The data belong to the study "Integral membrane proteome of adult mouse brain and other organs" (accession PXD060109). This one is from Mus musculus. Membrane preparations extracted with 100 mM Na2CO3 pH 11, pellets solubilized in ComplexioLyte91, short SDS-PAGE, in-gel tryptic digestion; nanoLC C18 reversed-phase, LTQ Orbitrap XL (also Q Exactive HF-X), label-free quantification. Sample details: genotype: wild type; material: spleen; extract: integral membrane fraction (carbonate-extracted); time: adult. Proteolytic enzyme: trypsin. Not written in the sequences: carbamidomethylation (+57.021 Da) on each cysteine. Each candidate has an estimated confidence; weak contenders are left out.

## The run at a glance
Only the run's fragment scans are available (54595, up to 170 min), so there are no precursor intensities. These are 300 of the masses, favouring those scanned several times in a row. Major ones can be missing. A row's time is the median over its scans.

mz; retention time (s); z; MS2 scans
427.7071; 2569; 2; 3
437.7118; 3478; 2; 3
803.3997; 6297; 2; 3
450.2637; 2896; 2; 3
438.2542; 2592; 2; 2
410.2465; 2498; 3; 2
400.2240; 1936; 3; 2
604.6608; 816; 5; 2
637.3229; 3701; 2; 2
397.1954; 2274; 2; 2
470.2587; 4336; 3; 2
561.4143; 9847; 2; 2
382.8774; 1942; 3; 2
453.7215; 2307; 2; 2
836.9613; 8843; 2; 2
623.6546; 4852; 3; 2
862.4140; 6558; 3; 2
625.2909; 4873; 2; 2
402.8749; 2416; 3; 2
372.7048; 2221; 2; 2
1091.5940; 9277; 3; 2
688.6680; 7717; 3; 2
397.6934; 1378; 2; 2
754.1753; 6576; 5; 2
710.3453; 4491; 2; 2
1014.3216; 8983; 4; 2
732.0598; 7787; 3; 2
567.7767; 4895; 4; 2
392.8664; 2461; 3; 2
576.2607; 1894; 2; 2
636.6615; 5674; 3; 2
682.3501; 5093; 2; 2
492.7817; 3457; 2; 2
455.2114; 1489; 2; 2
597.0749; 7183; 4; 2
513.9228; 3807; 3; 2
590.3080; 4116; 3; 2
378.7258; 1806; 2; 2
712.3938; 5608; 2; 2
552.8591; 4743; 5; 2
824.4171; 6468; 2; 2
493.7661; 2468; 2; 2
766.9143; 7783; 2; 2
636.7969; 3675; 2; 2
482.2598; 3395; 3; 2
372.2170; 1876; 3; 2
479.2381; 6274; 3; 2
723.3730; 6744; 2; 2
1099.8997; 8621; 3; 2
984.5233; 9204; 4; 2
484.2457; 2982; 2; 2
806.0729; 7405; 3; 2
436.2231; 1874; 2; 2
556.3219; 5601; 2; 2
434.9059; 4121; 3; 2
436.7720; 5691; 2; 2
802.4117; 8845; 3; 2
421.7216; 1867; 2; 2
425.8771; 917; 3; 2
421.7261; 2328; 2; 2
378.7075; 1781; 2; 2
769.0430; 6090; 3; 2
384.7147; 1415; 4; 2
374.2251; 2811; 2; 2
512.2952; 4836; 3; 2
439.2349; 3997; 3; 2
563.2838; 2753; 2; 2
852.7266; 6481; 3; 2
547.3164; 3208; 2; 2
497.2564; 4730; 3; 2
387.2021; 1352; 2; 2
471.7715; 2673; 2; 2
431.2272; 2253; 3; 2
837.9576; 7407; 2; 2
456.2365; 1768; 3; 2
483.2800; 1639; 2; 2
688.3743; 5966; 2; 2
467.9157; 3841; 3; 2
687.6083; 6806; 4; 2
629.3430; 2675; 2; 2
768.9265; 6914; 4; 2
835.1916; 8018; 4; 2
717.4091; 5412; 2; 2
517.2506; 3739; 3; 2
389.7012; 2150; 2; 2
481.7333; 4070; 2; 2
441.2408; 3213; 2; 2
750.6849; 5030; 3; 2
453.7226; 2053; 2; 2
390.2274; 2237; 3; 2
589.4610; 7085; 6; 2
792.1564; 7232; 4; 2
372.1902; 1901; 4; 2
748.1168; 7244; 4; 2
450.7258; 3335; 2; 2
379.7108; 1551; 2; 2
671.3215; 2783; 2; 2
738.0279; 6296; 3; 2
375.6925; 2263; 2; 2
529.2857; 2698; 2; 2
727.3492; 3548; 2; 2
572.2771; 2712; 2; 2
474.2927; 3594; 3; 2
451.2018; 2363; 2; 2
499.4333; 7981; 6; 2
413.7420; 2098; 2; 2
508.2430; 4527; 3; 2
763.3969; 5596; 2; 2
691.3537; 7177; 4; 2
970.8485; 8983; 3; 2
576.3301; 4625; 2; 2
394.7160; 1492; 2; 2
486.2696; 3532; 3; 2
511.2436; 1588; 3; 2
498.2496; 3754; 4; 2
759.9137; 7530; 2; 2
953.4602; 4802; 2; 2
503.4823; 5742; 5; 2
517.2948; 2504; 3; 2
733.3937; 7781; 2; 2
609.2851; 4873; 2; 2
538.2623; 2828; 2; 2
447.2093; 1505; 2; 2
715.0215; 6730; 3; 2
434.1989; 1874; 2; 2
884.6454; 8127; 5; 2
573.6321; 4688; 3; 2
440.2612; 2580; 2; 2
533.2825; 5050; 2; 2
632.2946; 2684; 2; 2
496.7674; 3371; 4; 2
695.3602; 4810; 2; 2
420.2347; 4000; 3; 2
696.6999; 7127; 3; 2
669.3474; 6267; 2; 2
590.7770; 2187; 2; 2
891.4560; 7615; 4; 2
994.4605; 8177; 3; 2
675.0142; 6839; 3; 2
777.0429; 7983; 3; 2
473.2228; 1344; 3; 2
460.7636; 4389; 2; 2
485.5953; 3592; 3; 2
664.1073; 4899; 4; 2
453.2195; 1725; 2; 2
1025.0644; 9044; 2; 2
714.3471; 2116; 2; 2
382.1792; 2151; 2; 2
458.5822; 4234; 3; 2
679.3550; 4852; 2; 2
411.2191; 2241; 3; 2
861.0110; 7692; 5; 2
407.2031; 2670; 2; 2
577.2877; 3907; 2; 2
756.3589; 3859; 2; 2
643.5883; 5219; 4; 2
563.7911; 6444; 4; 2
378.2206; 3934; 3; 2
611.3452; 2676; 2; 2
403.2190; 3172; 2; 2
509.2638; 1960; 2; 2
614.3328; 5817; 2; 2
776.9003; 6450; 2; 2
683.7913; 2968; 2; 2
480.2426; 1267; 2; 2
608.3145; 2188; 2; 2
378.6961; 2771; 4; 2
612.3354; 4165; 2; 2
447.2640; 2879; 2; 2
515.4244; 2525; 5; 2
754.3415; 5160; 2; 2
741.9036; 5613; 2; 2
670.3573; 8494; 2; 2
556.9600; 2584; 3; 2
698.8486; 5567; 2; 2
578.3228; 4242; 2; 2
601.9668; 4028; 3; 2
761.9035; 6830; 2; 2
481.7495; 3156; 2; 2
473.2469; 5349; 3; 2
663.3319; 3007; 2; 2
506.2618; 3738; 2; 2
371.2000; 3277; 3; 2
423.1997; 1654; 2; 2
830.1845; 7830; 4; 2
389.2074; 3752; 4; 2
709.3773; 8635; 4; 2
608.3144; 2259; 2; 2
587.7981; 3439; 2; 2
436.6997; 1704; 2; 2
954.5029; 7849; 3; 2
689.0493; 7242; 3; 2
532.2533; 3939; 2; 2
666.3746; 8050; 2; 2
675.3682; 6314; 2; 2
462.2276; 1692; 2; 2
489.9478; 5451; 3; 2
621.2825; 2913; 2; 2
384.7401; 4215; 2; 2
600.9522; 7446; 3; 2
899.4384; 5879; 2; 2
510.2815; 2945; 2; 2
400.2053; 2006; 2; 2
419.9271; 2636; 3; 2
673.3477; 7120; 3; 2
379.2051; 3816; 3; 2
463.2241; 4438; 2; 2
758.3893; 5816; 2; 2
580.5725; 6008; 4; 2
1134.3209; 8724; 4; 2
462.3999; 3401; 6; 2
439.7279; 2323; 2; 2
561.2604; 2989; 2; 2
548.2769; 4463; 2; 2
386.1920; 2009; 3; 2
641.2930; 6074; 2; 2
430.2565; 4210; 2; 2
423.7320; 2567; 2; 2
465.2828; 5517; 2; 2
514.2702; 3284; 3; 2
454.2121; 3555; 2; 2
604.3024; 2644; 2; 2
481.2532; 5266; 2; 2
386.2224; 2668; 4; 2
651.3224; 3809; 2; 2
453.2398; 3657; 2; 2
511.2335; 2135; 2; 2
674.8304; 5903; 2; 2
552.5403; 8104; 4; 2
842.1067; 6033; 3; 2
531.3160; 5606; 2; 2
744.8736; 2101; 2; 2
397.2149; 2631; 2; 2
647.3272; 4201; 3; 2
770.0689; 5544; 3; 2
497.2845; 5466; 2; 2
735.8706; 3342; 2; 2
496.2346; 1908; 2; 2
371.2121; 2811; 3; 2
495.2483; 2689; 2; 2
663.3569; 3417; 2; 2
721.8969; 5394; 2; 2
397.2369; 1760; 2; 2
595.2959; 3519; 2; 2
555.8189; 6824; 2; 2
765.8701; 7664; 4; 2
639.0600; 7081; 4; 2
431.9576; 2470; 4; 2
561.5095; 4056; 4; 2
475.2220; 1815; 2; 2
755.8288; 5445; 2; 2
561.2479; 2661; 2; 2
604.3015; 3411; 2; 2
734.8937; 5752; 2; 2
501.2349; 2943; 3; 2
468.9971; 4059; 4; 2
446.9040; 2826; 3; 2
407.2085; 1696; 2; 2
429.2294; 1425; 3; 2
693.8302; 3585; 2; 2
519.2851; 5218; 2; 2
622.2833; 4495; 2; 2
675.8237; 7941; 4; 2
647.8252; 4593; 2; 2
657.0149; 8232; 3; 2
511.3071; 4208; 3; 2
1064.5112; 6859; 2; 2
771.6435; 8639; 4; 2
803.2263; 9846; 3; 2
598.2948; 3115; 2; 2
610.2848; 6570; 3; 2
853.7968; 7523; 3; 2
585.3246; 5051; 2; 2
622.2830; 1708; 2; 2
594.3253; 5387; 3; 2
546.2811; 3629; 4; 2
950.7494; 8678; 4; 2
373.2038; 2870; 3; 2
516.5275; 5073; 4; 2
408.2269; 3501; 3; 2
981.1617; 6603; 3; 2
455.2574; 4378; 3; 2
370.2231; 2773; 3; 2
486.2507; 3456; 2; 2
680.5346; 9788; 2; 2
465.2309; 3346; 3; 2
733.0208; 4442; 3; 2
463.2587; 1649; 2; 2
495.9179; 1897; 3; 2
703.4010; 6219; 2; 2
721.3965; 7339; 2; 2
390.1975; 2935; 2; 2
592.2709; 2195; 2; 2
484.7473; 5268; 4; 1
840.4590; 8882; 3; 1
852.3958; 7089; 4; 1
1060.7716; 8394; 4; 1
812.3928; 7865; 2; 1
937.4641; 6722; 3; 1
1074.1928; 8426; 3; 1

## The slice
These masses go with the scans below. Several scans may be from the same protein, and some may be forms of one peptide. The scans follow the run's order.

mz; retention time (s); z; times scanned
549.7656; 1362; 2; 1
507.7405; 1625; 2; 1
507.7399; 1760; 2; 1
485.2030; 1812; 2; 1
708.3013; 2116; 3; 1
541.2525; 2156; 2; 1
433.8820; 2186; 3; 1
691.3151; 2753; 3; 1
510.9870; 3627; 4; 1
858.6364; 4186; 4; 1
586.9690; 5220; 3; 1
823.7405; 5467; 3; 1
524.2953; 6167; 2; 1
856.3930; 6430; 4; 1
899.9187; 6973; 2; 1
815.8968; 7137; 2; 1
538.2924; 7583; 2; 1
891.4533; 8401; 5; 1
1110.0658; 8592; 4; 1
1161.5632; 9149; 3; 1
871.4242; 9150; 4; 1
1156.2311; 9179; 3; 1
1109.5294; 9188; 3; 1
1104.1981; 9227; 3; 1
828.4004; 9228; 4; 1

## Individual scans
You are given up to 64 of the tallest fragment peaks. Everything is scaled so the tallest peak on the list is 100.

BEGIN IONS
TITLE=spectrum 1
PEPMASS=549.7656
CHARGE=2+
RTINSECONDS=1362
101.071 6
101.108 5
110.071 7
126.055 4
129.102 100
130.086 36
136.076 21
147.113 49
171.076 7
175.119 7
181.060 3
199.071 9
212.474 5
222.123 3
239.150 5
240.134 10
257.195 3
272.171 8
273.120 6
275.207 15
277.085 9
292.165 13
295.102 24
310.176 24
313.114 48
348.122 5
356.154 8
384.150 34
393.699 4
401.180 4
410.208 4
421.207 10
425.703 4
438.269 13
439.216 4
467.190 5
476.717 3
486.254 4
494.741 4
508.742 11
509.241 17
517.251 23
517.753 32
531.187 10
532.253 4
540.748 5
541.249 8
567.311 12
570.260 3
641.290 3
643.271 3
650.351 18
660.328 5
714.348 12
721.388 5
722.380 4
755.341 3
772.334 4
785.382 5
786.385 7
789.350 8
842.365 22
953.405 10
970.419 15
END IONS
Peptide call: KQSNAMEYK
How sure: 0.99
Other candidates: -
Annotation: y1-H2O = 129.102; y1 = 147.113; y1-NH3 = 130.086; y2 = 310.176; y7 = 842.365; Imm-Y = 136.076; y8 = 970.419; y2-H2O = 292.165; y8-NH3 = 953.405; y3-H2O = 421.207; b2-NH3 = 240.134; b7 = 789.350; precursor-NH3++ = 541.249; int(SNA) = 273.120; Imm-Q = 101.071; b2-H2O = 239.150; a1 = 101.108; b7-NH3 = 772.334; y3 = 439.216; y5 = 641.290; y6 = 755.341; b8++ = 476.717; y4 = 570.260

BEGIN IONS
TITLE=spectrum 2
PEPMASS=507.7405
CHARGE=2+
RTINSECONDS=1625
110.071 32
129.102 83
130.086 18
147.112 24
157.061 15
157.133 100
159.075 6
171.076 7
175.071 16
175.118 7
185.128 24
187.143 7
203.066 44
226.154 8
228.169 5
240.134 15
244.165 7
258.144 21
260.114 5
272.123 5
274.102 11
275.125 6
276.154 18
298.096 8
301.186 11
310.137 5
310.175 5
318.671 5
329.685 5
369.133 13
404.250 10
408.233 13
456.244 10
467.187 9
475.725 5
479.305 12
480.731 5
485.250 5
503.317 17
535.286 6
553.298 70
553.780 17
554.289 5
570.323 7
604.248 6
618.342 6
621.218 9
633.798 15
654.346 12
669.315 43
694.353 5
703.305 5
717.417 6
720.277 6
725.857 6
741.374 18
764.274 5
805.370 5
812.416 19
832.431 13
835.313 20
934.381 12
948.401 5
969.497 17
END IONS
Peptide call: SDASTPPS(+27.99)PK
How sure: 0.90
Other candidates: -
Annotation: y1-H2O = 129.102; y5 = 553.298; b2 = 203.066; y1 = 147.112; y8 = 812.416; y7 = 741.374; y1-NH3 = 130.086; a2 = 175.071; y6 = 654.346; b3 = 274.102; y4 = 456.244; y2-H2O = 226.154; y2 = 244.165; y5-H2O = 535.286; int(PPS(+27.99)) = 310.137; y6-H2O++ = 318.671

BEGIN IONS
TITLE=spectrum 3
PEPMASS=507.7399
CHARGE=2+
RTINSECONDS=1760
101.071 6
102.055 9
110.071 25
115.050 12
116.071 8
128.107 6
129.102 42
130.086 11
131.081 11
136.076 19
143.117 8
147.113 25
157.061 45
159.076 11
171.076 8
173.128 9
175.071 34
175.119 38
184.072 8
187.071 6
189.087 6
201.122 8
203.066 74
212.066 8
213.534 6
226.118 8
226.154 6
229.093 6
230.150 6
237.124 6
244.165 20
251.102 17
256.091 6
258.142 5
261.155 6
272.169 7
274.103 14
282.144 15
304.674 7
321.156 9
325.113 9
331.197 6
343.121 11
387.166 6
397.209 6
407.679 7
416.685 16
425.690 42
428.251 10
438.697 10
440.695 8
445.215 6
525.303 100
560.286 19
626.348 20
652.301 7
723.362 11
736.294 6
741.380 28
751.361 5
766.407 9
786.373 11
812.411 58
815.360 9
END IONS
The same precursor as scan 2, but 2 min later. A modification may sit on another residue here, which would move the fragments between the two sites. Shared peaks include that scan's b2, b3, y1, y2, y7 and y8.
Peptide call: SDAS(+27.99)TPPSPK
How sure: 0.85
Other candidates: -
Annotation: y5 = 525.303; b2 = 203.066; y8 = 812.411; y1-H2O = 129.102; a2 = 175.071; y7 = 741.380; y1 = 147.113; y2 = 244.165; y6 = 626.348; int(PPS) = 282.144; b3 = 274.103; int(DA-CO) = 159.076; y7-H2O = 723.362; y1-NH3 = 130.086; y4 = 428.251; y6-H2O++ = 304.674; b3-H2O = 256.091; y3 = 331.197; int(DA) = 187.071; y2-H2O = 226.154

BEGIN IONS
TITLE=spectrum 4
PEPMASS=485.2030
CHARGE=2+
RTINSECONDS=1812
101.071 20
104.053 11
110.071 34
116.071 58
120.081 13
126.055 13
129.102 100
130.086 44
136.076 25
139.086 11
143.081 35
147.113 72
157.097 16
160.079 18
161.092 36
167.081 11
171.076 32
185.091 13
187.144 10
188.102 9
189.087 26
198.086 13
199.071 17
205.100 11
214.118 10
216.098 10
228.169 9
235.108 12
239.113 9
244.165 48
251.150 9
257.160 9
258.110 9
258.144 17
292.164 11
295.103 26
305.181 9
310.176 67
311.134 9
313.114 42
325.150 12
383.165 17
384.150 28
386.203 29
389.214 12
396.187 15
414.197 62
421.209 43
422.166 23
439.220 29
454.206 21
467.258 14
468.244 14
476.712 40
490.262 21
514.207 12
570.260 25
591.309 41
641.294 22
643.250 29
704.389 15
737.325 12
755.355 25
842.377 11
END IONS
Relative to scan 1, this peptide measures about 129.13 Da lighter. Shared peaks include that scan's y1, y2 and y3.
Peptide call: (-17.03)-QSNAM(+15.99)EYK
How sure: 0.99
Other candidates: -
Annotation: y1-H2O = 129.102; y1 = 147.113; y2 = 310.176; y1-NH3 = 130.086; y3-H2O = 421.209; b3 = 313.114; a2 = 171.076; y3 = 439.220; b4 = 384.150; b3-H2O = 295.103; Imm-Y = 136.076; Imm-Q = 101.071; b2 = 199.071; Imm-M = 104.053; y2-H2O = 292.164

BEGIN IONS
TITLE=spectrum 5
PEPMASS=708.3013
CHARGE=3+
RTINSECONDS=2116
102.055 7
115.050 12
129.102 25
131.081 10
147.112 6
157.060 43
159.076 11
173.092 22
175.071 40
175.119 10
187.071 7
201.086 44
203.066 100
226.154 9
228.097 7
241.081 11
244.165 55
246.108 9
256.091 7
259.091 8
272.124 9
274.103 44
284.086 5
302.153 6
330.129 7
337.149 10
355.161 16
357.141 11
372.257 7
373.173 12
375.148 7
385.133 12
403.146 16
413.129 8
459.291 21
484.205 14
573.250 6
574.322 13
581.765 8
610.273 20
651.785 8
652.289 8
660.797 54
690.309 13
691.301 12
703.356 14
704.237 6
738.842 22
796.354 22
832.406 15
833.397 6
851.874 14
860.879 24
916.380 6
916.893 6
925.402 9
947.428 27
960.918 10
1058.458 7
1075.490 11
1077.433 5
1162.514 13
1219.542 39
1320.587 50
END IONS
Peptide call: SDAEEDGVTGSQDEEDSKPK
How sure: 0.99
Other candidates: -
Annotation: b2 = 203.066; y2 = 244.165; y12++ = 660.797; y12 = 1320.587; b3 = 274.103; int(AE) = 201.086; a2 = 175.071; y11 = 1219.542; y8 = 947.428; y1-H2O = 129.102; y16++ = 860.879; int(AE-CO) = 173.092; y15++ = 796.354; y14++ = 738.842; y4 = 459.291; y11++ = 610.273; b4 = 403.146; y7 = 832.406; y16-H2O++ = 851.874; y6 = 703.356; y10 = 1162.514; y5 = 574.322; int(DGVT) = 373.173; b4-H2O = 385.133; int(EE-H2O) = 241.081; int(TG) = 159.076; y9 = 1075.490; int(TG-CO) = 131.081; y18++ = 960.918; a3 = 246.108; y17++ = 925.402; y2-H2O = 226.154; int(DGV) = 272.124; int(EE) = 259.091; y12-NH3++ = 652.289; y10++ = 581.765; y12-H2O++ = 651.785; int(DA) = 187.071; int(AEE) = 330.129; Imm-E = 102.055; y9-NH3 = 1058.458; b3-H2O = 256.091; y3 = 372.257; a4 = 375.148; y1 = 147.112; y17-H2O++ = 916.380; y10-NH3++ = 573.250; y17-NH3++ = 916.893; b7 = 704.237

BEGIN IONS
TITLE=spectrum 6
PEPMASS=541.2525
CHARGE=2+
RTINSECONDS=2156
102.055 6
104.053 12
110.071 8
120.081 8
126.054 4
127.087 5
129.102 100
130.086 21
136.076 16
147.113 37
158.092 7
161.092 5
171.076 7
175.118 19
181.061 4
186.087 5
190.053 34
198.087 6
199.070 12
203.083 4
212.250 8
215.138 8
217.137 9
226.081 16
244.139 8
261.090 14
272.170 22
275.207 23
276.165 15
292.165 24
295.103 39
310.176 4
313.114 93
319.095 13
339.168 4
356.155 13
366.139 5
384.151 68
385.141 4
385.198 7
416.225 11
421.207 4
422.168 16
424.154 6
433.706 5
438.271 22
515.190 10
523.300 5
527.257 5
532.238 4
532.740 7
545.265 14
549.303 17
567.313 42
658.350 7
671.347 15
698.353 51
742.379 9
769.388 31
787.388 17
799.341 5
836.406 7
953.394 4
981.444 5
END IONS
Compared with scan 4, the neutral mass is about 112.10 Da heavier. Recurring here: scan 4's b2, b3, b4 and y1.
Peptide call: (-17.03)-QSNAMEYKK
How sure: 0.99
Other candidates: -
Annotation: y1-H2O = 129.102; b3 = 313.114; b4 = 384.151; y5 = 698.353; y4 = 567.313; b3-H2O = 295.103; y1 = 147.113; y6 = 769.388; int(YK) = 292.165; y2 = 275.207; y3 = 438.271; y1-NH3 = 130.086; y4-H2O = 549.303; Imm-Y = 136.076; int(ME) = 261.090; a4 = 356.155; Imm-M = 104.053; b2 = 199.070; b5 = 515.190; precursor-NH3++ = 532.740; a2 = 171.076; int(NA-CO) = 158.092; y6++ = 385.198; Imm-E = 102.055; int(MEY) = 424.154; y7-NH3++ = 433.706; int(NA) = 186.087; b4-H2O = 366.139; int(AM) = 203.083; int(EYK) = 421.207; b2-H2O = 181.061

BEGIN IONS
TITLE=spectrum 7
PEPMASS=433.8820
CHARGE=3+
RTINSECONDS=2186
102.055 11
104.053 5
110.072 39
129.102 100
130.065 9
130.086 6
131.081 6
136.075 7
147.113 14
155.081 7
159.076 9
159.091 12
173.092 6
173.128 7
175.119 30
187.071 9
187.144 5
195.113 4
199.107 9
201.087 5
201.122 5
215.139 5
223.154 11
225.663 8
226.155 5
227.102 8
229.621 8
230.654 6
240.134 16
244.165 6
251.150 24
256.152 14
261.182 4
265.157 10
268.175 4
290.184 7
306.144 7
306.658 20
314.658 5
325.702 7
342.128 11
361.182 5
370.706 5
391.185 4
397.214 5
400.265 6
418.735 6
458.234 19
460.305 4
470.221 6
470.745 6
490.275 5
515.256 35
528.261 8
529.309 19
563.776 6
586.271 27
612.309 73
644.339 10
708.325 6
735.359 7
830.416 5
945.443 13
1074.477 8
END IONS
Peptide call: KPEDWDERPK
How sure: 0.99
Other candidates: -
Annotation: y1-H2O = 129.102; y9++ = 586.271; y4 = 529.309; y4-H2O++ = 256.152; y1 = 147.113; y7 = 945.443; Imm-W = 159.091; int(PED) = 342.128; Imm-E = 102.055; y4++ = 265.157; y5 = 644.339; b4-NH3++ = 227.102; y8 = 1074.477; y1-NH3 = 130.086; y3 = 400.265; b4 = 470.221; y2 = 244.165; y6 = 830.416; b2 = 226.155; y9+++ = 391.185

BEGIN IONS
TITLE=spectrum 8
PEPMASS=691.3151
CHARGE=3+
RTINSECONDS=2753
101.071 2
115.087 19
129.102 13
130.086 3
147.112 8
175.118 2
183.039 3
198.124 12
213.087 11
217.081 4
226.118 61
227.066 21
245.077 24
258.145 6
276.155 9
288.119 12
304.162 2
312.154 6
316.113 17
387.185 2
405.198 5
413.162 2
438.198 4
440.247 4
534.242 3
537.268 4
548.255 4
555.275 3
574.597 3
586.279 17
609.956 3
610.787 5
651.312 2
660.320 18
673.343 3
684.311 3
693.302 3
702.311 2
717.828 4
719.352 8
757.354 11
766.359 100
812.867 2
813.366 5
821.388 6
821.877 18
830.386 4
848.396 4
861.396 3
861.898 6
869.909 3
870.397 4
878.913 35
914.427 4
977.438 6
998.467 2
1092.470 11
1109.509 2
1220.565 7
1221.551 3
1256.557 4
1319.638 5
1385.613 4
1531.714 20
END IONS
Peptide call: (+27.99)-TDAPQPDVKDEEGKEEEK
How sure: 0.80
Other candidates: T(+27.99)DAPQPDVKDEEGKEEEK, probability 0.05
The fragments leave the site open.
Annotation, assuming the first: y13++ = 766.359; int(PQ) = 226.118; y15++ = 878.913; b2 = 245.077; b2-H2O = 227.066; y13 = 1531.714; y11++ = 660.320; y14-NH3++ = 821.877; b3 = 316.113; y15+++ = 586.279; y1-H2O = 129.102; int(PQ-CO) = 198.124; a3 = 288.119; y13-H2O++ = 757.354; int(PD) = 213.087; y9 = 1092.470; y2 = 276.155; y1 = 147.112; y6 = 719.352; y10 = 1220.565; int(PDV) = 312.154; y2-H2O = 258.145; y8 = 977.438; y14-H2O++ = 821.388; y10++ = 610.787; y3 = 405.198; y11 = 1319.638; int(PQPDV) = 537.268; y12++ = 717.828; y14++ = 830.386; b10++ = 548.255; y16++ = 914.427; int(PDVK) = 440.247; y15-NH3++ = 870.397; y7 = 848.396; int(PQPD) = 438.198; a2 = 217.081; y4 = 534.242; y15-H2O++ = 869.909; int(PDVKD) = 555.275; y1-NH3 = 130.086; y16+++ = 609.956; b4 = 413.162; y3-H2O = 387.185; Imm-Q = 101.071; y11-H2O++ = 651.312

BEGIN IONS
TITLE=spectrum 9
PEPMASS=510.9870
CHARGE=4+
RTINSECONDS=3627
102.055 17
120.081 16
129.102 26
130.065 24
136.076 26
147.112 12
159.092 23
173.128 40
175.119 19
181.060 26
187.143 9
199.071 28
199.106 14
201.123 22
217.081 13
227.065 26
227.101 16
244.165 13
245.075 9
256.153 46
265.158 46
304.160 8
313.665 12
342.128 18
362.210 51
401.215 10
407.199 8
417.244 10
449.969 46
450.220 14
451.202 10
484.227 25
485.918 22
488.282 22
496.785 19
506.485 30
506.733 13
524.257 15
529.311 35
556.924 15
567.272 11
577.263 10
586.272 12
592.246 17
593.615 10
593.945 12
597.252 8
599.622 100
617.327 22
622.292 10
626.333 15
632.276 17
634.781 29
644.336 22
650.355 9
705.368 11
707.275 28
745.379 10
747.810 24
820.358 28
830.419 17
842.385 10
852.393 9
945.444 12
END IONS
Compared with scan 7, the neutral mass is about 741.29 Da heavier. Shared peaks include scan 7's y1, y2, y4, y4++, y5, y6, y7 and y9++.
Peptide call: EDPEDRKPEDWDERPK
How sure: 0.99
Other candidates: -
Annotation: y14+++ = 599.622; y4-H2O++ = 256.153; y4++ = 265.158; y14++++ = 449.969; y4 = 529.311; precursor-H2O++++ = 506.485; y1-H2O = 129.102; b2-H2O = 227.065; b8++ = 484.227; b12-H2O++ = 747.810; Imm-W = 159.092; y5 = 644.336; y11+++ = 485.918; b3 = 342.128; a1 = 102.055; b15+++ = 632.276; y6 = 830.419; int(PE) = 227.101; y12+++ = 524.257; int(PE-CO) = 199.106; y14++++ 13C = 450.220; precursor-NH3++++ = 506.733; a2 = 217.081; y2 = 244.165; y7 = 945.444; y9++ = 586.272; y5-H2O++ = 313.665; y1 = 147.112; y13+++ = 567.272; y9-H2O++ = 577.263; b2 = 245.075; b10-H2O++ = 597.252; y6-NH3++ = 407.199

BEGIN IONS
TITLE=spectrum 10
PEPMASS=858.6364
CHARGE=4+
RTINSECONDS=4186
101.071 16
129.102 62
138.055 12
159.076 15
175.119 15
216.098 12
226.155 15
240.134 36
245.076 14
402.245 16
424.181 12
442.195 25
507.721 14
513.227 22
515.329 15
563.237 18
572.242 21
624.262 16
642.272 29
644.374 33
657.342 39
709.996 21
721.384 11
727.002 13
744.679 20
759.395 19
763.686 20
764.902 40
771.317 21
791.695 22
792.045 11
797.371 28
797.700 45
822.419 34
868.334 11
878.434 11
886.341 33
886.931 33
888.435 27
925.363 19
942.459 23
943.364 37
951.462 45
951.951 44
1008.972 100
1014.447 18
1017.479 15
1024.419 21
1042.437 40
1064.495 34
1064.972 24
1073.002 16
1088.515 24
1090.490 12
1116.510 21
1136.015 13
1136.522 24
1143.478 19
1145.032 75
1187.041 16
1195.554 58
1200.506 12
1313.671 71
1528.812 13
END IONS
Peptide call: (-17.03)-QKSDAEEDGVTGSQDEEDSKPKAEEDEILNR
How sure: 0.99
Other candidates: -
Annotation: y17++ = 1008.972; y20++ = 1145.032; y11 = 1313.671; y21++ = 1195.554; y16++ = 951.462; y21+++ 13C = 797.700; y13++ = 764.902; b10 = 1042.437; y11++ = 657.342; b9 = 943.364; b2 = 240.134; y18-NH3++ = 1064.495; y14++ = 822.419; y5 = 644.374; b8 = 886.341; y15++ = 886.931; b6 = 642.272; y21+++ = 797.371; y7 = 888.435; b4 = 442.195; y20-NH3++ = 1136.522; y9 = 1088.515; y16-H2O++ = 942.459; b5 = 513.227; b7 = 771.317; b11++ = 572.242; y19++ = 1116.510; b10-H2O = 1024.419; y19+++ = 744.679; y20+++ = 763.686; b9-H2O = 925.363; b11 = 1143.478; y6 = 759.395; b11-H2O++ = 563.237; y21-NH3++ = 1187.041; Imm-Q = 101.071; b6-H2O = 624.262; y18++ = 1073.002; y3 = 402.245; y1 = 175.119; y4 = 515.329; int(TG) = 159.076; int(KP) = 226.155; y8 = 1017.479; int(ED) = 245.076; y13 = 1528.812; y20-H2O++ = 1136.015; b12 = 1200.506; int(SQ) = 216.098; b4-H2O = 424.181; y12++ = 721.384; y15-NH3++ = 878.434; b8-H2O = 868.334

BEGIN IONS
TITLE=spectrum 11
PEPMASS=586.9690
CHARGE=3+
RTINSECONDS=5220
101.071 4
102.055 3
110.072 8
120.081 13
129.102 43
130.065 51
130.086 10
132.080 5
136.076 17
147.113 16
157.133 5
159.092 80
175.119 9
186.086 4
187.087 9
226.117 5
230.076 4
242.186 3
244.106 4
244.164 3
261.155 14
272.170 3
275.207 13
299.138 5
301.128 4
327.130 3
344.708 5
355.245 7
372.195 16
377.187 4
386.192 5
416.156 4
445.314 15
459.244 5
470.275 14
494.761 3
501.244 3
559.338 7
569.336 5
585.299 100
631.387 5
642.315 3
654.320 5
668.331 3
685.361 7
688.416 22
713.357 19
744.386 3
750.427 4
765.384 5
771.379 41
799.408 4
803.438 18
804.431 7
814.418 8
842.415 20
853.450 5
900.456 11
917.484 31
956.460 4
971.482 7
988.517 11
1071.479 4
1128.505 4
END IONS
Peptide call: RVVDDWANDGWGLKK
How sure: 0.99
Other candidates: -
Annotation: b5 = 585.299; Imm-W = 159.092; y1-H2O = 129.102; b6 = 771.379; y8 = 917.484; y6 = 688.416; b7 = 842.415; y7 = 803.438; y1 = 147.113; y4 = 445.314; b4 = 470.275; b2-NH3++ = 120.081; y2 = 275.207; y9 = 988.517; y8-NH3 = 900.456; y1-NH3 = 130.086; a7 = 814.418; b3 = 355.245; y9-NH3 = 971.482; y8++ = 459.244; y6++ = 344.708; y5 = 631.387; b6++ = 386.192; int(GWG) = 301.128; int(AN) = 186.086; int(GW) = 244.106; int(ND) = 230.076; b10 = 1128.505; b9 = 1071.479; int(DGWG) = 416.156; b8 = 956.460; b6-H2O++ = 377.187; int(LK) = 242.186; y9++ = 494.761

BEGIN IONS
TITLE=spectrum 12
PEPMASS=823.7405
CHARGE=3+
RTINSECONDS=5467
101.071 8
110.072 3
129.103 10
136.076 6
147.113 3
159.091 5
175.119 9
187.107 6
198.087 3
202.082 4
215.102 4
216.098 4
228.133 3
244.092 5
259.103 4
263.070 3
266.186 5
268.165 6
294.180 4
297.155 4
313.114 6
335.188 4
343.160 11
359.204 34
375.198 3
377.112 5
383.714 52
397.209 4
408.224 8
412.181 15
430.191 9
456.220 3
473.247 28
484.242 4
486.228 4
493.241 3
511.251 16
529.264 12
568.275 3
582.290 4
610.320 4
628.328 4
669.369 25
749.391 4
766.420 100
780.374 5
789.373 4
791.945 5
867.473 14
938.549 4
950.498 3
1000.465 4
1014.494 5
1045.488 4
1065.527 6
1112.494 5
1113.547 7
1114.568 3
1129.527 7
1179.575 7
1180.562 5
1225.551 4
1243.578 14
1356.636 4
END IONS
Peptide call: VDQSVVNSGNLLNDM(+15.99)TPPVNPSR
How sure: 0.99
Other candidates: -
Annotation: y7 = 766.420; y7++ = 383.714; y3 = 359.204; y4 = 473.247; y6 = 669.369; b5-H2O = 511.251; b4-H2O = 412.181; y8 = 867.473; y11 = 1243.578; b5 = 529.264; b3 = 343.160; y1 = 175.119; b4 = 430.191; int(PPVN) = 408.224; Imm-Q = 101.071; y11-CH4SO = 1179.575; y10 = 1129.527; b11 = 1113.547; y10-CH4SO = 1065.527; a2 = 187.107; y10-NH3 = 1112.494; int(DQ) = 244.092; int(NDM(+15.99)) = 377.112; y9 = 1014.494; int(QS) = 216.098; y7-NH3 = 749.391; b6 = 628.328; int(NSG) = 259.103; b2 = 215.102; b6-H2O = 610.320; b10 = 1000.465; y11-H2O = 1225.551; y6++ = 335.188; y12 = 1356.636; int(PPV) = 294.180; int(NS) = 202.082; int(QS-H2O) = 198.087; y7-NH3++ = 375.198; y4-NH3 = 456.220; int(DM(+15.99)) = 263.070; y9-CH4SO = 950.498; int(NL) = 228.133

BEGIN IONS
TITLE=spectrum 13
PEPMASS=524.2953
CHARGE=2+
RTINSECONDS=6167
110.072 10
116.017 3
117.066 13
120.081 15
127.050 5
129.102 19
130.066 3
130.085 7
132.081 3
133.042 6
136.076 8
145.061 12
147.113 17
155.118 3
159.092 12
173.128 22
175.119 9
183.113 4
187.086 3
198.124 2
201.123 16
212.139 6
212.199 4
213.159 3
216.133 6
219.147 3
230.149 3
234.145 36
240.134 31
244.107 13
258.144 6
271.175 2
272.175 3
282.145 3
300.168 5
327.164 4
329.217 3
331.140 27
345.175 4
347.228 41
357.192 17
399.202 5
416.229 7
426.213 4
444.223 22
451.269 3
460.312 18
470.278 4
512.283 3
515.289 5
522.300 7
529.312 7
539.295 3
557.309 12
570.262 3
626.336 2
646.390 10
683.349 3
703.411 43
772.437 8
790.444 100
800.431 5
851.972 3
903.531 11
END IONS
Peptide call: GSLSGWILSK
How sure: 0.99
Other candidates: -
Annotation: y7 = 790.444; y6 = 703.411; y3 = 347.228; y2 = 234.145; b3-H2O = 240.134; int(SGW) = 331.140; int(LSGW) = 444.223; int(SL-CO) = 173.128; y1-H2O = 129.102; y4 = 460.312; int(GWI) = 357.192; y1 = 147.113; int(SL) = 201.123; a2 = 117.066; int(GW) = 244.107; Imm-W = 159.092; b2 = 145.061; y8 = 903.531; y5 = 646.390; y7-H2O = 772.437; y1-NH3 = 130.085; b3 = 258.144; y2-H2O = 216.133; b2-H2O = 127.050; precursor-H2O++ = 515.289; int(WI) = 300.168; b4 = 345.175; b4-H2O = 327.164; int(GWIL) = 470.278; int(SL-H2O) = 183.113; b6-H2O = 570.262; y3-H2O = 329.217; a3 = 230.149; int(WI-CO) = 272.175; b7-H2O = 683.349

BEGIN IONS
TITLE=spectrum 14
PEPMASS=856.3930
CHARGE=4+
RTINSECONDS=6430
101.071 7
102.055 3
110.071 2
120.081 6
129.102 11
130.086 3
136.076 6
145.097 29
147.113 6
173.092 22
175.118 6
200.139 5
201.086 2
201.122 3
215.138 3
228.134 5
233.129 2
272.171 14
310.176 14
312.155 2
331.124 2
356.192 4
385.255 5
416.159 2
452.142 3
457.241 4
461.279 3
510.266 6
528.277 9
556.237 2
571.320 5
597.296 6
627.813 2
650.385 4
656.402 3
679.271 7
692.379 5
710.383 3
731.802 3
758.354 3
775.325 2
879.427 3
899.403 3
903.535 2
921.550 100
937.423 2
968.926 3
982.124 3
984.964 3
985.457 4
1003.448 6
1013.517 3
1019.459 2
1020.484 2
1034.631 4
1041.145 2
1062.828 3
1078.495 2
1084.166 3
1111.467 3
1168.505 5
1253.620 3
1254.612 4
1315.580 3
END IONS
Peptide call: TAELSLDQFHDKTPYTIM(+15.99)FGPDKCGEDYK
How sure: 0.90
Other candidates: -
Annotation: a2 = 145.097; b2 = 173.092; y2 = 310.176; y1-H2O = 129.102; Imm-Q = 101.071; y25+++ = 1003.448; y1 = 147.113; Imm-Y = 136.076; Imm-F = 120.081; y10 = 1168.505; Imm-E = 102.055; y11 = 1315.580; y27+++ = 1084.166; y9 = 1111.467; y1-NH3 = 130.086; y16++ = 968.926; y7 = 899.403; y12++ = 731.802; y9++ = 556.237; Imm-H = 110.071; y26+++ = 1041.145; y17++ = 1019.459

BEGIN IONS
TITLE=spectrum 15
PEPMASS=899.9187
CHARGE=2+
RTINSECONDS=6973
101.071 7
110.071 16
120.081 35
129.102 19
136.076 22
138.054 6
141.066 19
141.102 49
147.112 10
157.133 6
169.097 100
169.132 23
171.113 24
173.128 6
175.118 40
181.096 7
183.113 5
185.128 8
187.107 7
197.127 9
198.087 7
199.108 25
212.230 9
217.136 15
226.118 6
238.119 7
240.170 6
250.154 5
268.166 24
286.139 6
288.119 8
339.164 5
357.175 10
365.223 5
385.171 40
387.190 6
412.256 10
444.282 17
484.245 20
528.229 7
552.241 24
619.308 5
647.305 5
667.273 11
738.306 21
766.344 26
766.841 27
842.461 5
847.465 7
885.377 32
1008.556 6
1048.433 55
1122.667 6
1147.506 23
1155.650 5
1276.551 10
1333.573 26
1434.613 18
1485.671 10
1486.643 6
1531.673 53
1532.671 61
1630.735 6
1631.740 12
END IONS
Peptide call: APVPTGEVYFADS(+27.99)FDR
How sure: 0.85
Other candidates: -
Annotation: b2 = 169.097; y13 13C = 1532.671; y8 = 1048.433; y13 = 1531.673; a2 = 141.102; int(PTGE) = 385.171; y1 = 175.118; Imm-F = 120.081; y7 = 885.377; y13++ 13C = 766.841; y11 = 1333.573; y13++ = 766.344; int(PT) = 199.108; b3 = 268.166; int(PT-CO) = 171.113; y4 = 552.241; int(PV-CO) = 169.132; y9 = 1147.506; Imm-Y = 136.076; y6 = 738.306; int(PTGEV) = 484.245; y12 = 1434.613; y5 = 667.273; y10 = 1276.551; int(PV) = 197.127; int(TGE) = 288.119; int(PT-H2O) = 181.096; a3 = 240.170; int(TGEV) = 387.190; y14 = 1630.735; int(GEV) = 286.139; b3-H2O = 250.154; int(PTGEVY) = 647.305; b4 = 365.223

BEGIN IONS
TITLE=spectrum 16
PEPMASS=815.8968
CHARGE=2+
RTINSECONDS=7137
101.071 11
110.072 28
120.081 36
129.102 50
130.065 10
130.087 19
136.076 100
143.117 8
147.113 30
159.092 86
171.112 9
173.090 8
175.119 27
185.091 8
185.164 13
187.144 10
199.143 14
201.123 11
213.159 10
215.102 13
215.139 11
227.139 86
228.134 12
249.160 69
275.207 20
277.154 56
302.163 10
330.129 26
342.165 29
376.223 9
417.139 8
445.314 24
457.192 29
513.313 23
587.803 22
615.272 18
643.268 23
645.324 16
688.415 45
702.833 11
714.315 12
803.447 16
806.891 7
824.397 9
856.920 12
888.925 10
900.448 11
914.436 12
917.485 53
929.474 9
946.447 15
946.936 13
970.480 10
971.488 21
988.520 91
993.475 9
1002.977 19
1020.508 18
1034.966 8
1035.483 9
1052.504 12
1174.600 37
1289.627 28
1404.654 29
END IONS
Compared with scan 11, the neutral mass is about 128.11 Da lighter. Recurring here: scan 11's y1, y2, y4, y6, y7, y8 and y9. Shifted by that mass: scan 11's b3 to 227.139 (b2 here), b4 to 342.165 (b3 here), b5 to 457.192 (b4 here), b6 to 643.268 (b5 here), b7 to 714.315 (b6 here).
Peptide call: (+27.99)-VVDDWANDGWGLKK
How sure: 0.80
Other candidates: -
Annotation: y9 = 988.520; Imm-W = 159.092; b2 = 227.139; y8 = 917.485; y1-H2O = 129.102; y6 = 688.415; y10 = 1174.600; y1 = 147.113; b4 = 457.192; y12 = 1404.654; b3 = 342.165; y11 = 1289.627; int(VDD) = 330.129; y4 = 445.314; b5 = 643.268; y10++ = 587.803; y9-NH3 = 971.488; y2 = 275.207; y1-NH3 = 130.087; y7 = 803.447; a2 = 199.143; int(VD) = 215.102; b6 = 714.315; y8-NH3 = 900.448; y12++ = 702.833; int(GL) = 171.112; int(GL-CO) = 143.117; int(DDW) = 417.139; precursor-H2O++ = 806.891

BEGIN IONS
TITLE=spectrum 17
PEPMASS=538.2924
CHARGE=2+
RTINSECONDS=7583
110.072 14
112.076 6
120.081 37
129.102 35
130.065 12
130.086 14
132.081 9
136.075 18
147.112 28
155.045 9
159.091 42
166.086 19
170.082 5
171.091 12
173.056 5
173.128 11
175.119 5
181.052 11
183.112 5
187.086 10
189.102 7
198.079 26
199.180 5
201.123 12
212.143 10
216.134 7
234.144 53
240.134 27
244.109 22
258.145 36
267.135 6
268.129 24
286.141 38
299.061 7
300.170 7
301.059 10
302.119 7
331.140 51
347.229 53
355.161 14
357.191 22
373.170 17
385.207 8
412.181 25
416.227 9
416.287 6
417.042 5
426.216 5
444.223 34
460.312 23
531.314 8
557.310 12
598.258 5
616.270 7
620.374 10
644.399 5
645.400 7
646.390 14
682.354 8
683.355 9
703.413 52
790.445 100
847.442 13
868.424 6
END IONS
Compared with scan 13, this peptide measures about 27.99 Da heavier. Recurring here: that scan's y1, y2, y3, y4, y5, y6 and y7. Shifted by that mass: that scan's b2 to 173.056, b3 to 286.141, b4 to 373.170.
Peptide call: (+27.99)-GSLSGWILSK
How sure: 0.80
Other candidates: GS(+27.99)LSGWILSK, probability 0.05
The fragments leave the site open.
Annotation, assuming the first: y7 = 790.445; y2 = 234.144; y3 = 347.229; y6 = 703.413; int(SGW) = 331.140; Imm-W = 159.091; b3 = 286.141; a3 = 258.145; y1-H2O = 129.102; int(LSGW) = 444.223; y1 = 147.112; b5-H2O = 412.181; b3-H2O = 268.129; y4 = 460.312; int(GWI) = 357.191; int(GW) = 244.109; b4 = 373.170; y5 = 646.390; y1-NH3 = 130.086; b4-H2O = 355.161; int(SL) = 201.123; int(SL-CO) = 173.128; b2-H2O = 155.045; y2-H2O = 216.134; b6 = 616.270; int(WI) = 300.170; b2 = 173.056; int(SL-H2O) = 183.112; b6-H2O = 598.258

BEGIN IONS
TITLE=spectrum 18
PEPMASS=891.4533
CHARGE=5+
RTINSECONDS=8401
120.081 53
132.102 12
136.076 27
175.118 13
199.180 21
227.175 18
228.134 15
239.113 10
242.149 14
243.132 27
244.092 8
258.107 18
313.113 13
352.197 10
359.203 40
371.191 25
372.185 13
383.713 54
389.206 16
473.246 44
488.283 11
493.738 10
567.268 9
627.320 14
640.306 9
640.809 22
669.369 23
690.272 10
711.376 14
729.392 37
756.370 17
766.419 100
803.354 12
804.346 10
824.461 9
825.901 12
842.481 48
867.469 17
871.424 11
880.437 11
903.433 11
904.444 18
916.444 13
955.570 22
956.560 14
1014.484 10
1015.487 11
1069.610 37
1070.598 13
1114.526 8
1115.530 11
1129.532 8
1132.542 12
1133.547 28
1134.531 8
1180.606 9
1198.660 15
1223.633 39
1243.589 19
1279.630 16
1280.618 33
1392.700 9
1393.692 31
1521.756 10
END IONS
Compared with scan 12, the neutral mass is about 1984.03 Da heavier. The peaks in common include that scan's y3, y4, y6, y7, y7++, y8, y10 and y11.
Peptide call: THLYTLILNPDNSFEILVDQSVVNSGNLLNDM(+15.99)TPPVNPSR
How sure: 0.90
Other candidates: -
Annotation: y7 = 766.419; y7++ = 383.713; Imm-F = 120.081; b7 = 842.481; y4 = 473.246; y3 = 359.203; b9 = 1069.610; b6 = 729.392; int(EI) = 243.132; Imm-Y = 136.076; y6 = 669.369; b8 = 955.570; int(LI-CO) = 199.180; y11 = 1243.589; int(LI) = 227.175; y8 = 867.469; int(LN) = 228.134; b6-H2O = 711.376; int(SGNL) = 372.185; y1 = 175.118; b15-NH3++ = 871.424; b2 = 239.113; int(PDNSFE) = 690.272; b3 = 352.197; b7-H2O = 824.461; int(DQ) = 244.092; y10 = 1129.532

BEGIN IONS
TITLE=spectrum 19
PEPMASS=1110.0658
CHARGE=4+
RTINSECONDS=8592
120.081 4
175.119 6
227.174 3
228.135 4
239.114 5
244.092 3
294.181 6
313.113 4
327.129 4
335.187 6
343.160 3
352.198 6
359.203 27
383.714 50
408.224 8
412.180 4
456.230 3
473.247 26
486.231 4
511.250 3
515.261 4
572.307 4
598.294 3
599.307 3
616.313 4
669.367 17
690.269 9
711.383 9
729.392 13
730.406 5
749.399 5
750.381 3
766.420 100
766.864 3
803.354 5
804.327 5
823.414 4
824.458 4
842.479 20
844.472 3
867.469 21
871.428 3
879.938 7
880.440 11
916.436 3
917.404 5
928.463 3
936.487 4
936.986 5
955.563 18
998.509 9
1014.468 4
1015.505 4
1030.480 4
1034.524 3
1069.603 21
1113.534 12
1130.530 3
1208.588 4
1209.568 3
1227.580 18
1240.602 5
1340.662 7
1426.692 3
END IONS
Against scan 18, the neutral mass is about 16.00 Da lighter. The peaks in common include scan 18's b9, y1, y3, y4, y6, y7, y7++ and y8. Shifted by that mass: scan 18's y10 to 1113.534, y11 to 1227.580.
Peptide call: THLYTLILNPDNSFEILVDQSVVNSGNLLNDMTPPVNPSR
How sure: 0.99
Other candidates: -
Annotation: y7 = 766.420; y7++ = 383.714; y3 = 359.203; y4 = 473.247; y8 = 867.469; b9 = 1069.603; b7 = 842.479; b8 = 955.563; y11 = 1227.580; y6 = 669.367; b6 = 729.392; y10 = 1113.534; b15++ 13C = 880.440; y9 = 998.509; b6-H2O = 711.383; int(PDNSFE) = 690.269; int(PPVN) = 408.224; y12 = 1340.662; b15++ = 879.938; y6++ = 335.187; b3 = 352.198; int(PPV) = 294.181; y1 = 175.119; b16++ 13C = 936.986; y7-NH3 = 749.399; b2 = 239.114; b5 = 616.313; Imm-F = 120.081; b16++ = 936.487; int(NPD) = 327.129; int(LN) = 228.135; b4 = 515.261; b5-H2O = 598.294; b15-NH3++ = 871.428; int(LI) = 227.174; int(VDQ) = 343.160; int(DQ) = 244.092; y11-H2O = 1209.568

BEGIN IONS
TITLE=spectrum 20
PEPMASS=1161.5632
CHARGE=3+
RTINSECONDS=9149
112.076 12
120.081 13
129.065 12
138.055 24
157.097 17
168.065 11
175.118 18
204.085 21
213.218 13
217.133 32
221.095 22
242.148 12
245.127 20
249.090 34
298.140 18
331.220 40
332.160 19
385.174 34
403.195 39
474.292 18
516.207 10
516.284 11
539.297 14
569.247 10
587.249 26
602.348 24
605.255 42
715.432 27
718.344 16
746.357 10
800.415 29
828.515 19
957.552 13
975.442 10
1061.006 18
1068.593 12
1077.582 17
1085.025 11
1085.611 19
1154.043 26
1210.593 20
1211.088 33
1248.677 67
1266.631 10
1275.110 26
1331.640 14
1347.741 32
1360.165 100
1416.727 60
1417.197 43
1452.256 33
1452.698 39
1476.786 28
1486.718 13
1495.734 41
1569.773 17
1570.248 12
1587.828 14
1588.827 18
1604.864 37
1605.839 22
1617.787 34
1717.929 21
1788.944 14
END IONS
Peptide call: M(+15.99)TPFSAIGLELWSMTSDIFFDNFIISGDRR
How sure: 0.90
Other candidates: -
Annotation: y23++ = 1360.165; y24++ = 1416.727; y26++ = 1495.734; y2 = 331.220; int(PFSA) = 403.195; b2 = 249.090; y28++ = 1617.787; y20++ 13C = 1211.088; y13++ = 800.415; y19++ = 1154.043; y21++ = 1275.110; a2 = 221.095; y20++ = 1210.593; int(PFS) = 332.160; y18++ = 1061.006; y1 = 175.118; y9 = 1077.582; y9++ = 539.297; y22++ = 1331.640; Imm-F = 120.081; y12 = 1486.718; int(AIG) = 242.148; int(PFSAI) = 516.284; b7-H2O = 746.357

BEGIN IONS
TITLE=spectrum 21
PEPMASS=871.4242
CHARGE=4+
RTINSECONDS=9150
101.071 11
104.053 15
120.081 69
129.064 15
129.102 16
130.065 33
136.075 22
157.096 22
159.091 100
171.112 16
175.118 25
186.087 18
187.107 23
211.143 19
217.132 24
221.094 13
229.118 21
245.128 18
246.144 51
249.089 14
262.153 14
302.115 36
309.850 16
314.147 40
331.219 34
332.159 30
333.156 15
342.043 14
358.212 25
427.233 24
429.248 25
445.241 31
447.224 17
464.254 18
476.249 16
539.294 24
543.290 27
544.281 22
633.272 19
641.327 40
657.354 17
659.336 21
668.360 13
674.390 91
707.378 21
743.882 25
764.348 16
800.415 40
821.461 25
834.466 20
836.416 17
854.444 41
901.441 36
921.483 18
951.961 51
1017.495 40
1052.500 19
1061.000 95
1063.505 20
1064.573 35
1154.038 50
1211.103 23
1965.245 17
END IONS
The same neutral mass as scan 20, in a different charge state and at about the same time. Shared peaks include scan 20's b2, y1, y2, y9++, y13++, y18++ and y19++.
Peptide call: M(+15.99)TPFSAIGLELWSMTSDIFFDNFIISGDRR
How sure: 0.90
Other candidates: -
Annotation: Imm-W = 159.091; y18++ = 1061.000; Imm-F = 120.081; y16++ = 951.961; y19++ = 1154.038; int(PFS-H2O) = 314.147; y13++ = 800.415; y17++ = 1017.495; y15++ = 901.441; y2 = 331.219; int(PFS) = 332.159; y1 = 175.118; y12++ = 743.882; y9++ = 539.294; b10 = 1063.505; y18-NH3++ = 1052.500; b6-H2O = 633.272; y11+++ = 447.224; b7 = 764.348; Imm-M = 104.053; b2 = 249.089; a2 = 221.094

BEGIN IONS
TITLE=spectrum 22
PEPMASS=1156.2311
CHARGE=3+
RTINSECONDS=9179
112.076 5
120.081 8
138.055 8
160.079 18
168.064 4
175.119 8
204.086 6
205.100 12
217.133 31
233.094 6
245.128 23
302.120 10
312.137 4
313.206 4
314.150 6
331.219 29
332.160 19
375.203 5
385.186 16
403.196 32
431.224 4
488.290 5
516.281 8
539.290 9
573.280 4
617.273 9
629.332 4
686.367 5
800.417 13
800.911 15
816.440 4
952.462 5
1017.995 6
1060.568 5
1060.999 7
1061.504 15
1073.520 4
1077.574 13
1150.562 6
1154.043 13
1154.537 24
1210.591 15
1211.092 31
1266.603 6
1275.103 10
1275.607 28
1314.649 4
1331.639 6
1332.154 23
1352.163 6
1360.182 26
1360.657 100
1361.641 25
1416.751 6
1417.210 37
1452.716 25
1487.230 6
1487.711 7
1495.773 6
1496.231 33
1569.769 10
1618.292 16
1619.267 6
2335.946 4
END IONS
Compared with scan 21, the neutral mass is about 16.00 Da lighter. Shared peaks include scan 21's y1, y2, y9++, y13++, y18++ and y19++. Moved by the same mass: that scan's b2 to 233.094.
Peptide call: MTPFSAIGLELWSMTSDIFFDNFIISGDRR
How sure: 0.90
Other candidates: -
Annotation: int(PFSA) = 403.196; y20++ 13C = 1211.092; y2 = 331.219; y21++ 13C = 1275.607; y23++ = 1360.182; y19++ 13C = 1154.537; int(PFS) = 332.160; y18++ 13C = 1061.504; y20++ = 1210.591; y9 = 1077.574; y19++ = 1154.043; y13++ = 800.417; a2 = 205.100; y21++ = 1275.103; y9++ = 539.290; b6-H2O = 617.273; y1 = 175.119; Imm-F = 120.081; int(PFSAI) = 516.281; y18++ = 1060.999; int(PFS-H2O) = 314.150; y26-NH3++ = 1487.230; b2 = 233.094; y21-NH3++ = 1266.603; precursor-NH3+++ = 1150.562; y22++ = 1331.639; y9-NH3 = 1060.568; y6-NH3 = 686.367; int(NFI) = 375.203; b3-H2O = 312.137; y5-NH3 = 573.280; y2-H2O = 313.206

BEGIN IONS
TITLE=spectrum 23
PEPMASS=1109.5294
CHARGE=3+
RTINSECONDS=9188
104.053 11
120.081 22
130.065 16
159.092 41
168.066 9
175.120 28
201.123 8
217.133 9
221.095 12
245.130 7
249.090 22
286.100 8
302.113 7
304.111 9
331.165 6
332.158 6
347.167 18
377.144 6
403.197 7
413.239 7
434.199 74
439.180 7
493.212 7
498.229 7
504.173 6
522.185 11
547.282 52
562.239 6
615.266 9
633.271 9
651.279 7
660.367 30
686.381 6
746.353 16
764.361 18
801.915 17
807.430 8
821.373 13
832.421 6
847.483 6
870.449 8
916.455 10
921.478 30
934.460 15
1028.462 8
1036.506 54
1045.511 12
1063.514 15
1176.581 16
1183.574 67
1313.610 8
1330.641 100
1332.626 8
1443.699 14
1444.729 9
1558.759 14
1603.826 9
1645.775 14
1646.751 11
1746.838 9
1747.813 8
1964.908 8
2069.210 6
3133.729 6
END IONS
Against scan 21, this peptide measures about 156.10 Da lighter. The peaks in common include scan 21's b2, b7, b10 and y1.
Peptide call: M(+15.99)TPFSAIGLELWSMTSDIFFDNFIISGDR
How sure: 0.99
Other candidates: -
Annotation: y11 = 1330.641; y4 = 434.199; y10 = 1183.574; y9 = 1036.506; y5 = 547.282; Imm-W = 159.092; y8 = 921.478; y6 = 660.367; y1 = 175.120; Imm-F = 120.081; b2 = 249.090; y3 = 347.167; b7 = 764.361; b7-H2O = 746.353; b11 = 1176.581; b10 = 1063.514; b9 = 934.460; y14 = 1645.775; y13 = 1558.759; b8 = 821.373; a2 = 221.095; b10-H2O = 1045.511; Imm-M = 104.053; b9-H2O = 916.455; b6-H2O = 633.271; int(PF-CO) = 217.133; y15 = 1746.838; int(IS) = 201.123; y7 = 807.430; y17 = 1964.908; y11-NH3 = 1313.610; b6 = 651.279; int(PFSA) = 403.197; int(PF) = 245.130; b4 = 493.212; int(IGLE) = 413.239; int(FDN) = 377.144; b5-H2O = 562.239; int(PFS) = 332.158

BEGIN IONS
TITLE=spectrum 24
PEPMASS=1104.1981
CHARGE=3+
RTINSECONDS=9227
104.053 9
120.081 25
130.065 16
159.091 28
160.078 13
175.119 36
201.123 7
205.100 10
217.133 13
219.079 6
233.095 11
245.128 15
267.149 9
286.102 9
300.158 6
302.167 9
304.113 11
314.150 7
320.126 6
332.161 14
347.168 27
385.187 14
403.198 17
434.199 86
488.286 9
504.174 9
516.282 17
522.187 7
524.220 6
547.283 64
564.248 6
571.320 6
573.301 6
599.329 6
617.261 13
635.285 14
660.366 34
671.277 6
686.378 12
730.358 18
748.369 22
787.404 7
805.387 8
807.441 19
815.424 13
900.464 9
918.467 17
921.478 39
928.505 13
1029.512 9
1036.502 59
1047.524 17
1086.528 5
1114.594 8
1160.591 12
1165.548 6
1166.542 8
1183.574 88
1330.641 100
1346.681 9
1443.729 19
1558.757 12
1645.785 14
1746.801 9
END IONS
Against scan 23, the neutral mass is about 15.99 Da lighter. The peaks in common include scan 23's y6, y7, y8, y9, y10, y11, y13 and y14. Shifted by that mass: scan 23's b2 to 233.095, b6 to 635.285, b7 to 748.369, b8 to 805.387, b9 to 918.467.
Peptide call: MTPFSAIGLELWSMTSDIFFDNFIISGDR
How sure: 0.99
Other candidates: -
Annotation: y11 = 1330.641; y10 = 1183.574; y4 = 434.199; y5 = 547.283; y9 = 1036.502; y8 = 921.478; y1 = 175.119; y6 = 660.366; Imm-W = 159.091; y3 = 347.168; Imm-F = 120.081; b7 = 748.369; y12 = 1443.729; y7 = 807.441; b7-H2O = 730.358; int(PFSA) = 403.198; int(PFSAI) = 516.282; b9 = 918.467; b10 = 1047.524; int(PF) = 245.128; b6 = 635.285; y14 = 1645.785; int(PFS) = 332.161; int(PF-CO) = 217.133; y13 = 1558.757; b11 = 1160.591; int(TSD) = 304.113; b2 = 233.095; a2 = 205.100; b9-H2O = 900.464; Imm-M = 104.053; int(NFII) = 488.286; b12 = 1346.681; int(TSD-H2O) = 286.102; b10-H2O = 1029.512; b8 = 805.387; y10-NH3 = 1166.542; int(PFS-H2O) = 314.150; int(IS) = 201.123; int(PFSAIG) = 573.301; int(GLE) = 300.158; int(SMT) = 320.126; int(SM) = 219.079; b5 = 564.248

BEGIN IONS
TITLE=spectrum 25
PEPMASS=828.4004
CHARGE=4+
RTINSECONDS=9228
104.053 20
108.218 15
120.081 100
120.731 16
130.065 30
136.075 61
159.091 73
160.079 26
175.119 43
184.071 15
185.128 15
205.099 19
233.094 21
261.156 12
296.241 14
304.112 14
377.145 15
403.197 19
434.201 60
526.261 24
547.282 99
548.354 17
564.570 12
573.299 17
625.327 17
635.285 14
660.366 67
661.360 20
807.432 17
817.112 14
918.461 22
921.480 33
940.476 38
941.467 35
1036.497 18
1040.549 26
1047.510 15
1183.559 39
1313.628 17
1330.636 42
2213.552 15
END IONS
Same neutral mass as scan 24, at another charge and at about the same time. Shared peaks include that scan's y4, y5, y6, y7, y8, y9, y10 and y11.
Peptide call: MTPFSAIGLELWSMTSDIFFDNFIISGDR
How sure: 0.90
Other candidates: -
Annotation: Imm-F = 120.081; y5 = 547.282; Imm-W = 159.091; y6 = 660.366; y4 = 434.201; y1 = 175.119; y11 = 1330.636; y10 = 1183.559; y8 = 921.480; b9 = 918.461; b2 = 233.094; Imm-M = 104.053; a2 = 205.099; int(PFSA) = 403.197; y9 = 1036.497; y11-NH3 = 1313.628; int(PFSAIG) = 573.299; y7 = 807.432; int(FDN) = 377.145; int(AI) = 185.128; b10 = 1047.510; b6 = 635.285; int(TSD) = 304.112; int(IF) = 261.156

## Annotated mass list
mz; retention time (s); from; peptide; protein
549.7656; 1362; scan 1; KQSNAMEYK; Canx
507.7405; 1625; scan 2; SDASTPPS(+27.99)PK; Canx
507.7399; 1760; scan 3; SDAS(+27.99)TPPSPK; Canx
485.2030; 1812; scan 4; (-17.03)-QSNAM(+15.99)EYK; Canx
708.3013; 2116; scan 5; SDAEEDGVTGSQDEEDSKPK; Canx
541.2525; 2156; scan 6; (-17.03)-QSNAMEYKK; Canx
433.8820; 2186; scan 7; KPEDWDERPK; Canx
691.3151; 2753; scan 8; (+27.99)-TDAPQPDVKDEEGKEEEK (site uncertain); Canx
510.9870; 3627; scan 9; EDPEDRKPEDWDERPK; Canx
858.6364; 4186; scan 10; (-17.03)-QKSDAEEDGVTGSQDEEDSKPKAEEDEILNR; Canx
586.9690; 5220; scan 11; RVVDDWANDGWGLKK; Canx
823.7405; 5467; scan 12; VDQSVVNSGNLLNDM(+15.99)TPPVNPSR; Canx
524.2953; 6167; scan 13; GSLSGWILSK; Canx
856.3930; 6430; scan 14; TAELSLDQFHDKTPYTIM(+15.99)FGPDKCGEDYK; Canx
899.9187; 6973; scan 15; APVPTGEVYFADS(+27.99)FDR; Canx
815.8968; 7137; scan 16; (+27.99)-VVDDWANDGWGLKK (uncertain); Canx, if the peptide is right
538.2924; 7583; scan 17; (+27.99)-GSLSGWILSK (site uncertain); Canx
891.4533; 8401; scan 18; THLYTLILNPDNSFEILVDQSVVNSGNLLNDM(+15.99)TPPVNPSR; Canx
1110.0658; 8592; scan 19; THLYTLILNPDNSFEILVDQSVVNSGNLLNDMTPPVNPSR; Canx
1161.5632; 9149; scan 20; M(+15.99)TPFSAIGLELWSMTSDIFFDNFIISGDRR; Canx
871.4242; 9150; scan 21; M(+15.99)TPFSAIGLELWSMTSDIFFDNFIISGDRR; Canx
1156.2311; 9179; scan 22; MTPFSAIGLELWSMTSDIFFDNFIISGDRR; Canx
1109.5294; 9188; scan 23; M(+15.99)TPFSAIGLELWSMTSDIFFDNFIISGDR; Canx
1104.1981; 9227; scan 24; MTPFSAIGLELWSMTSDIFFDNFIISGDR; Canx
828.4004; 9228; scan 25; MTPFSAIGLELWSMTSDIFFDNFIISGDR; Canx

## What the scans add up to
- Scans 1, 2, 3, 4, 5, 6, 7, 8, 9, 10, 11, 12, 13, 14, 15, 17, 18, 19, 20, 21, 22, 23, 24 and 25: 17 peptides of Calnexin (Canx, P35564). These scans cover residues 49-58, 63-88, 172-200, 236-275, 278-293, 417-460, 508-535 and 551-581 of its 591 residues. Scan 16 may belong here too.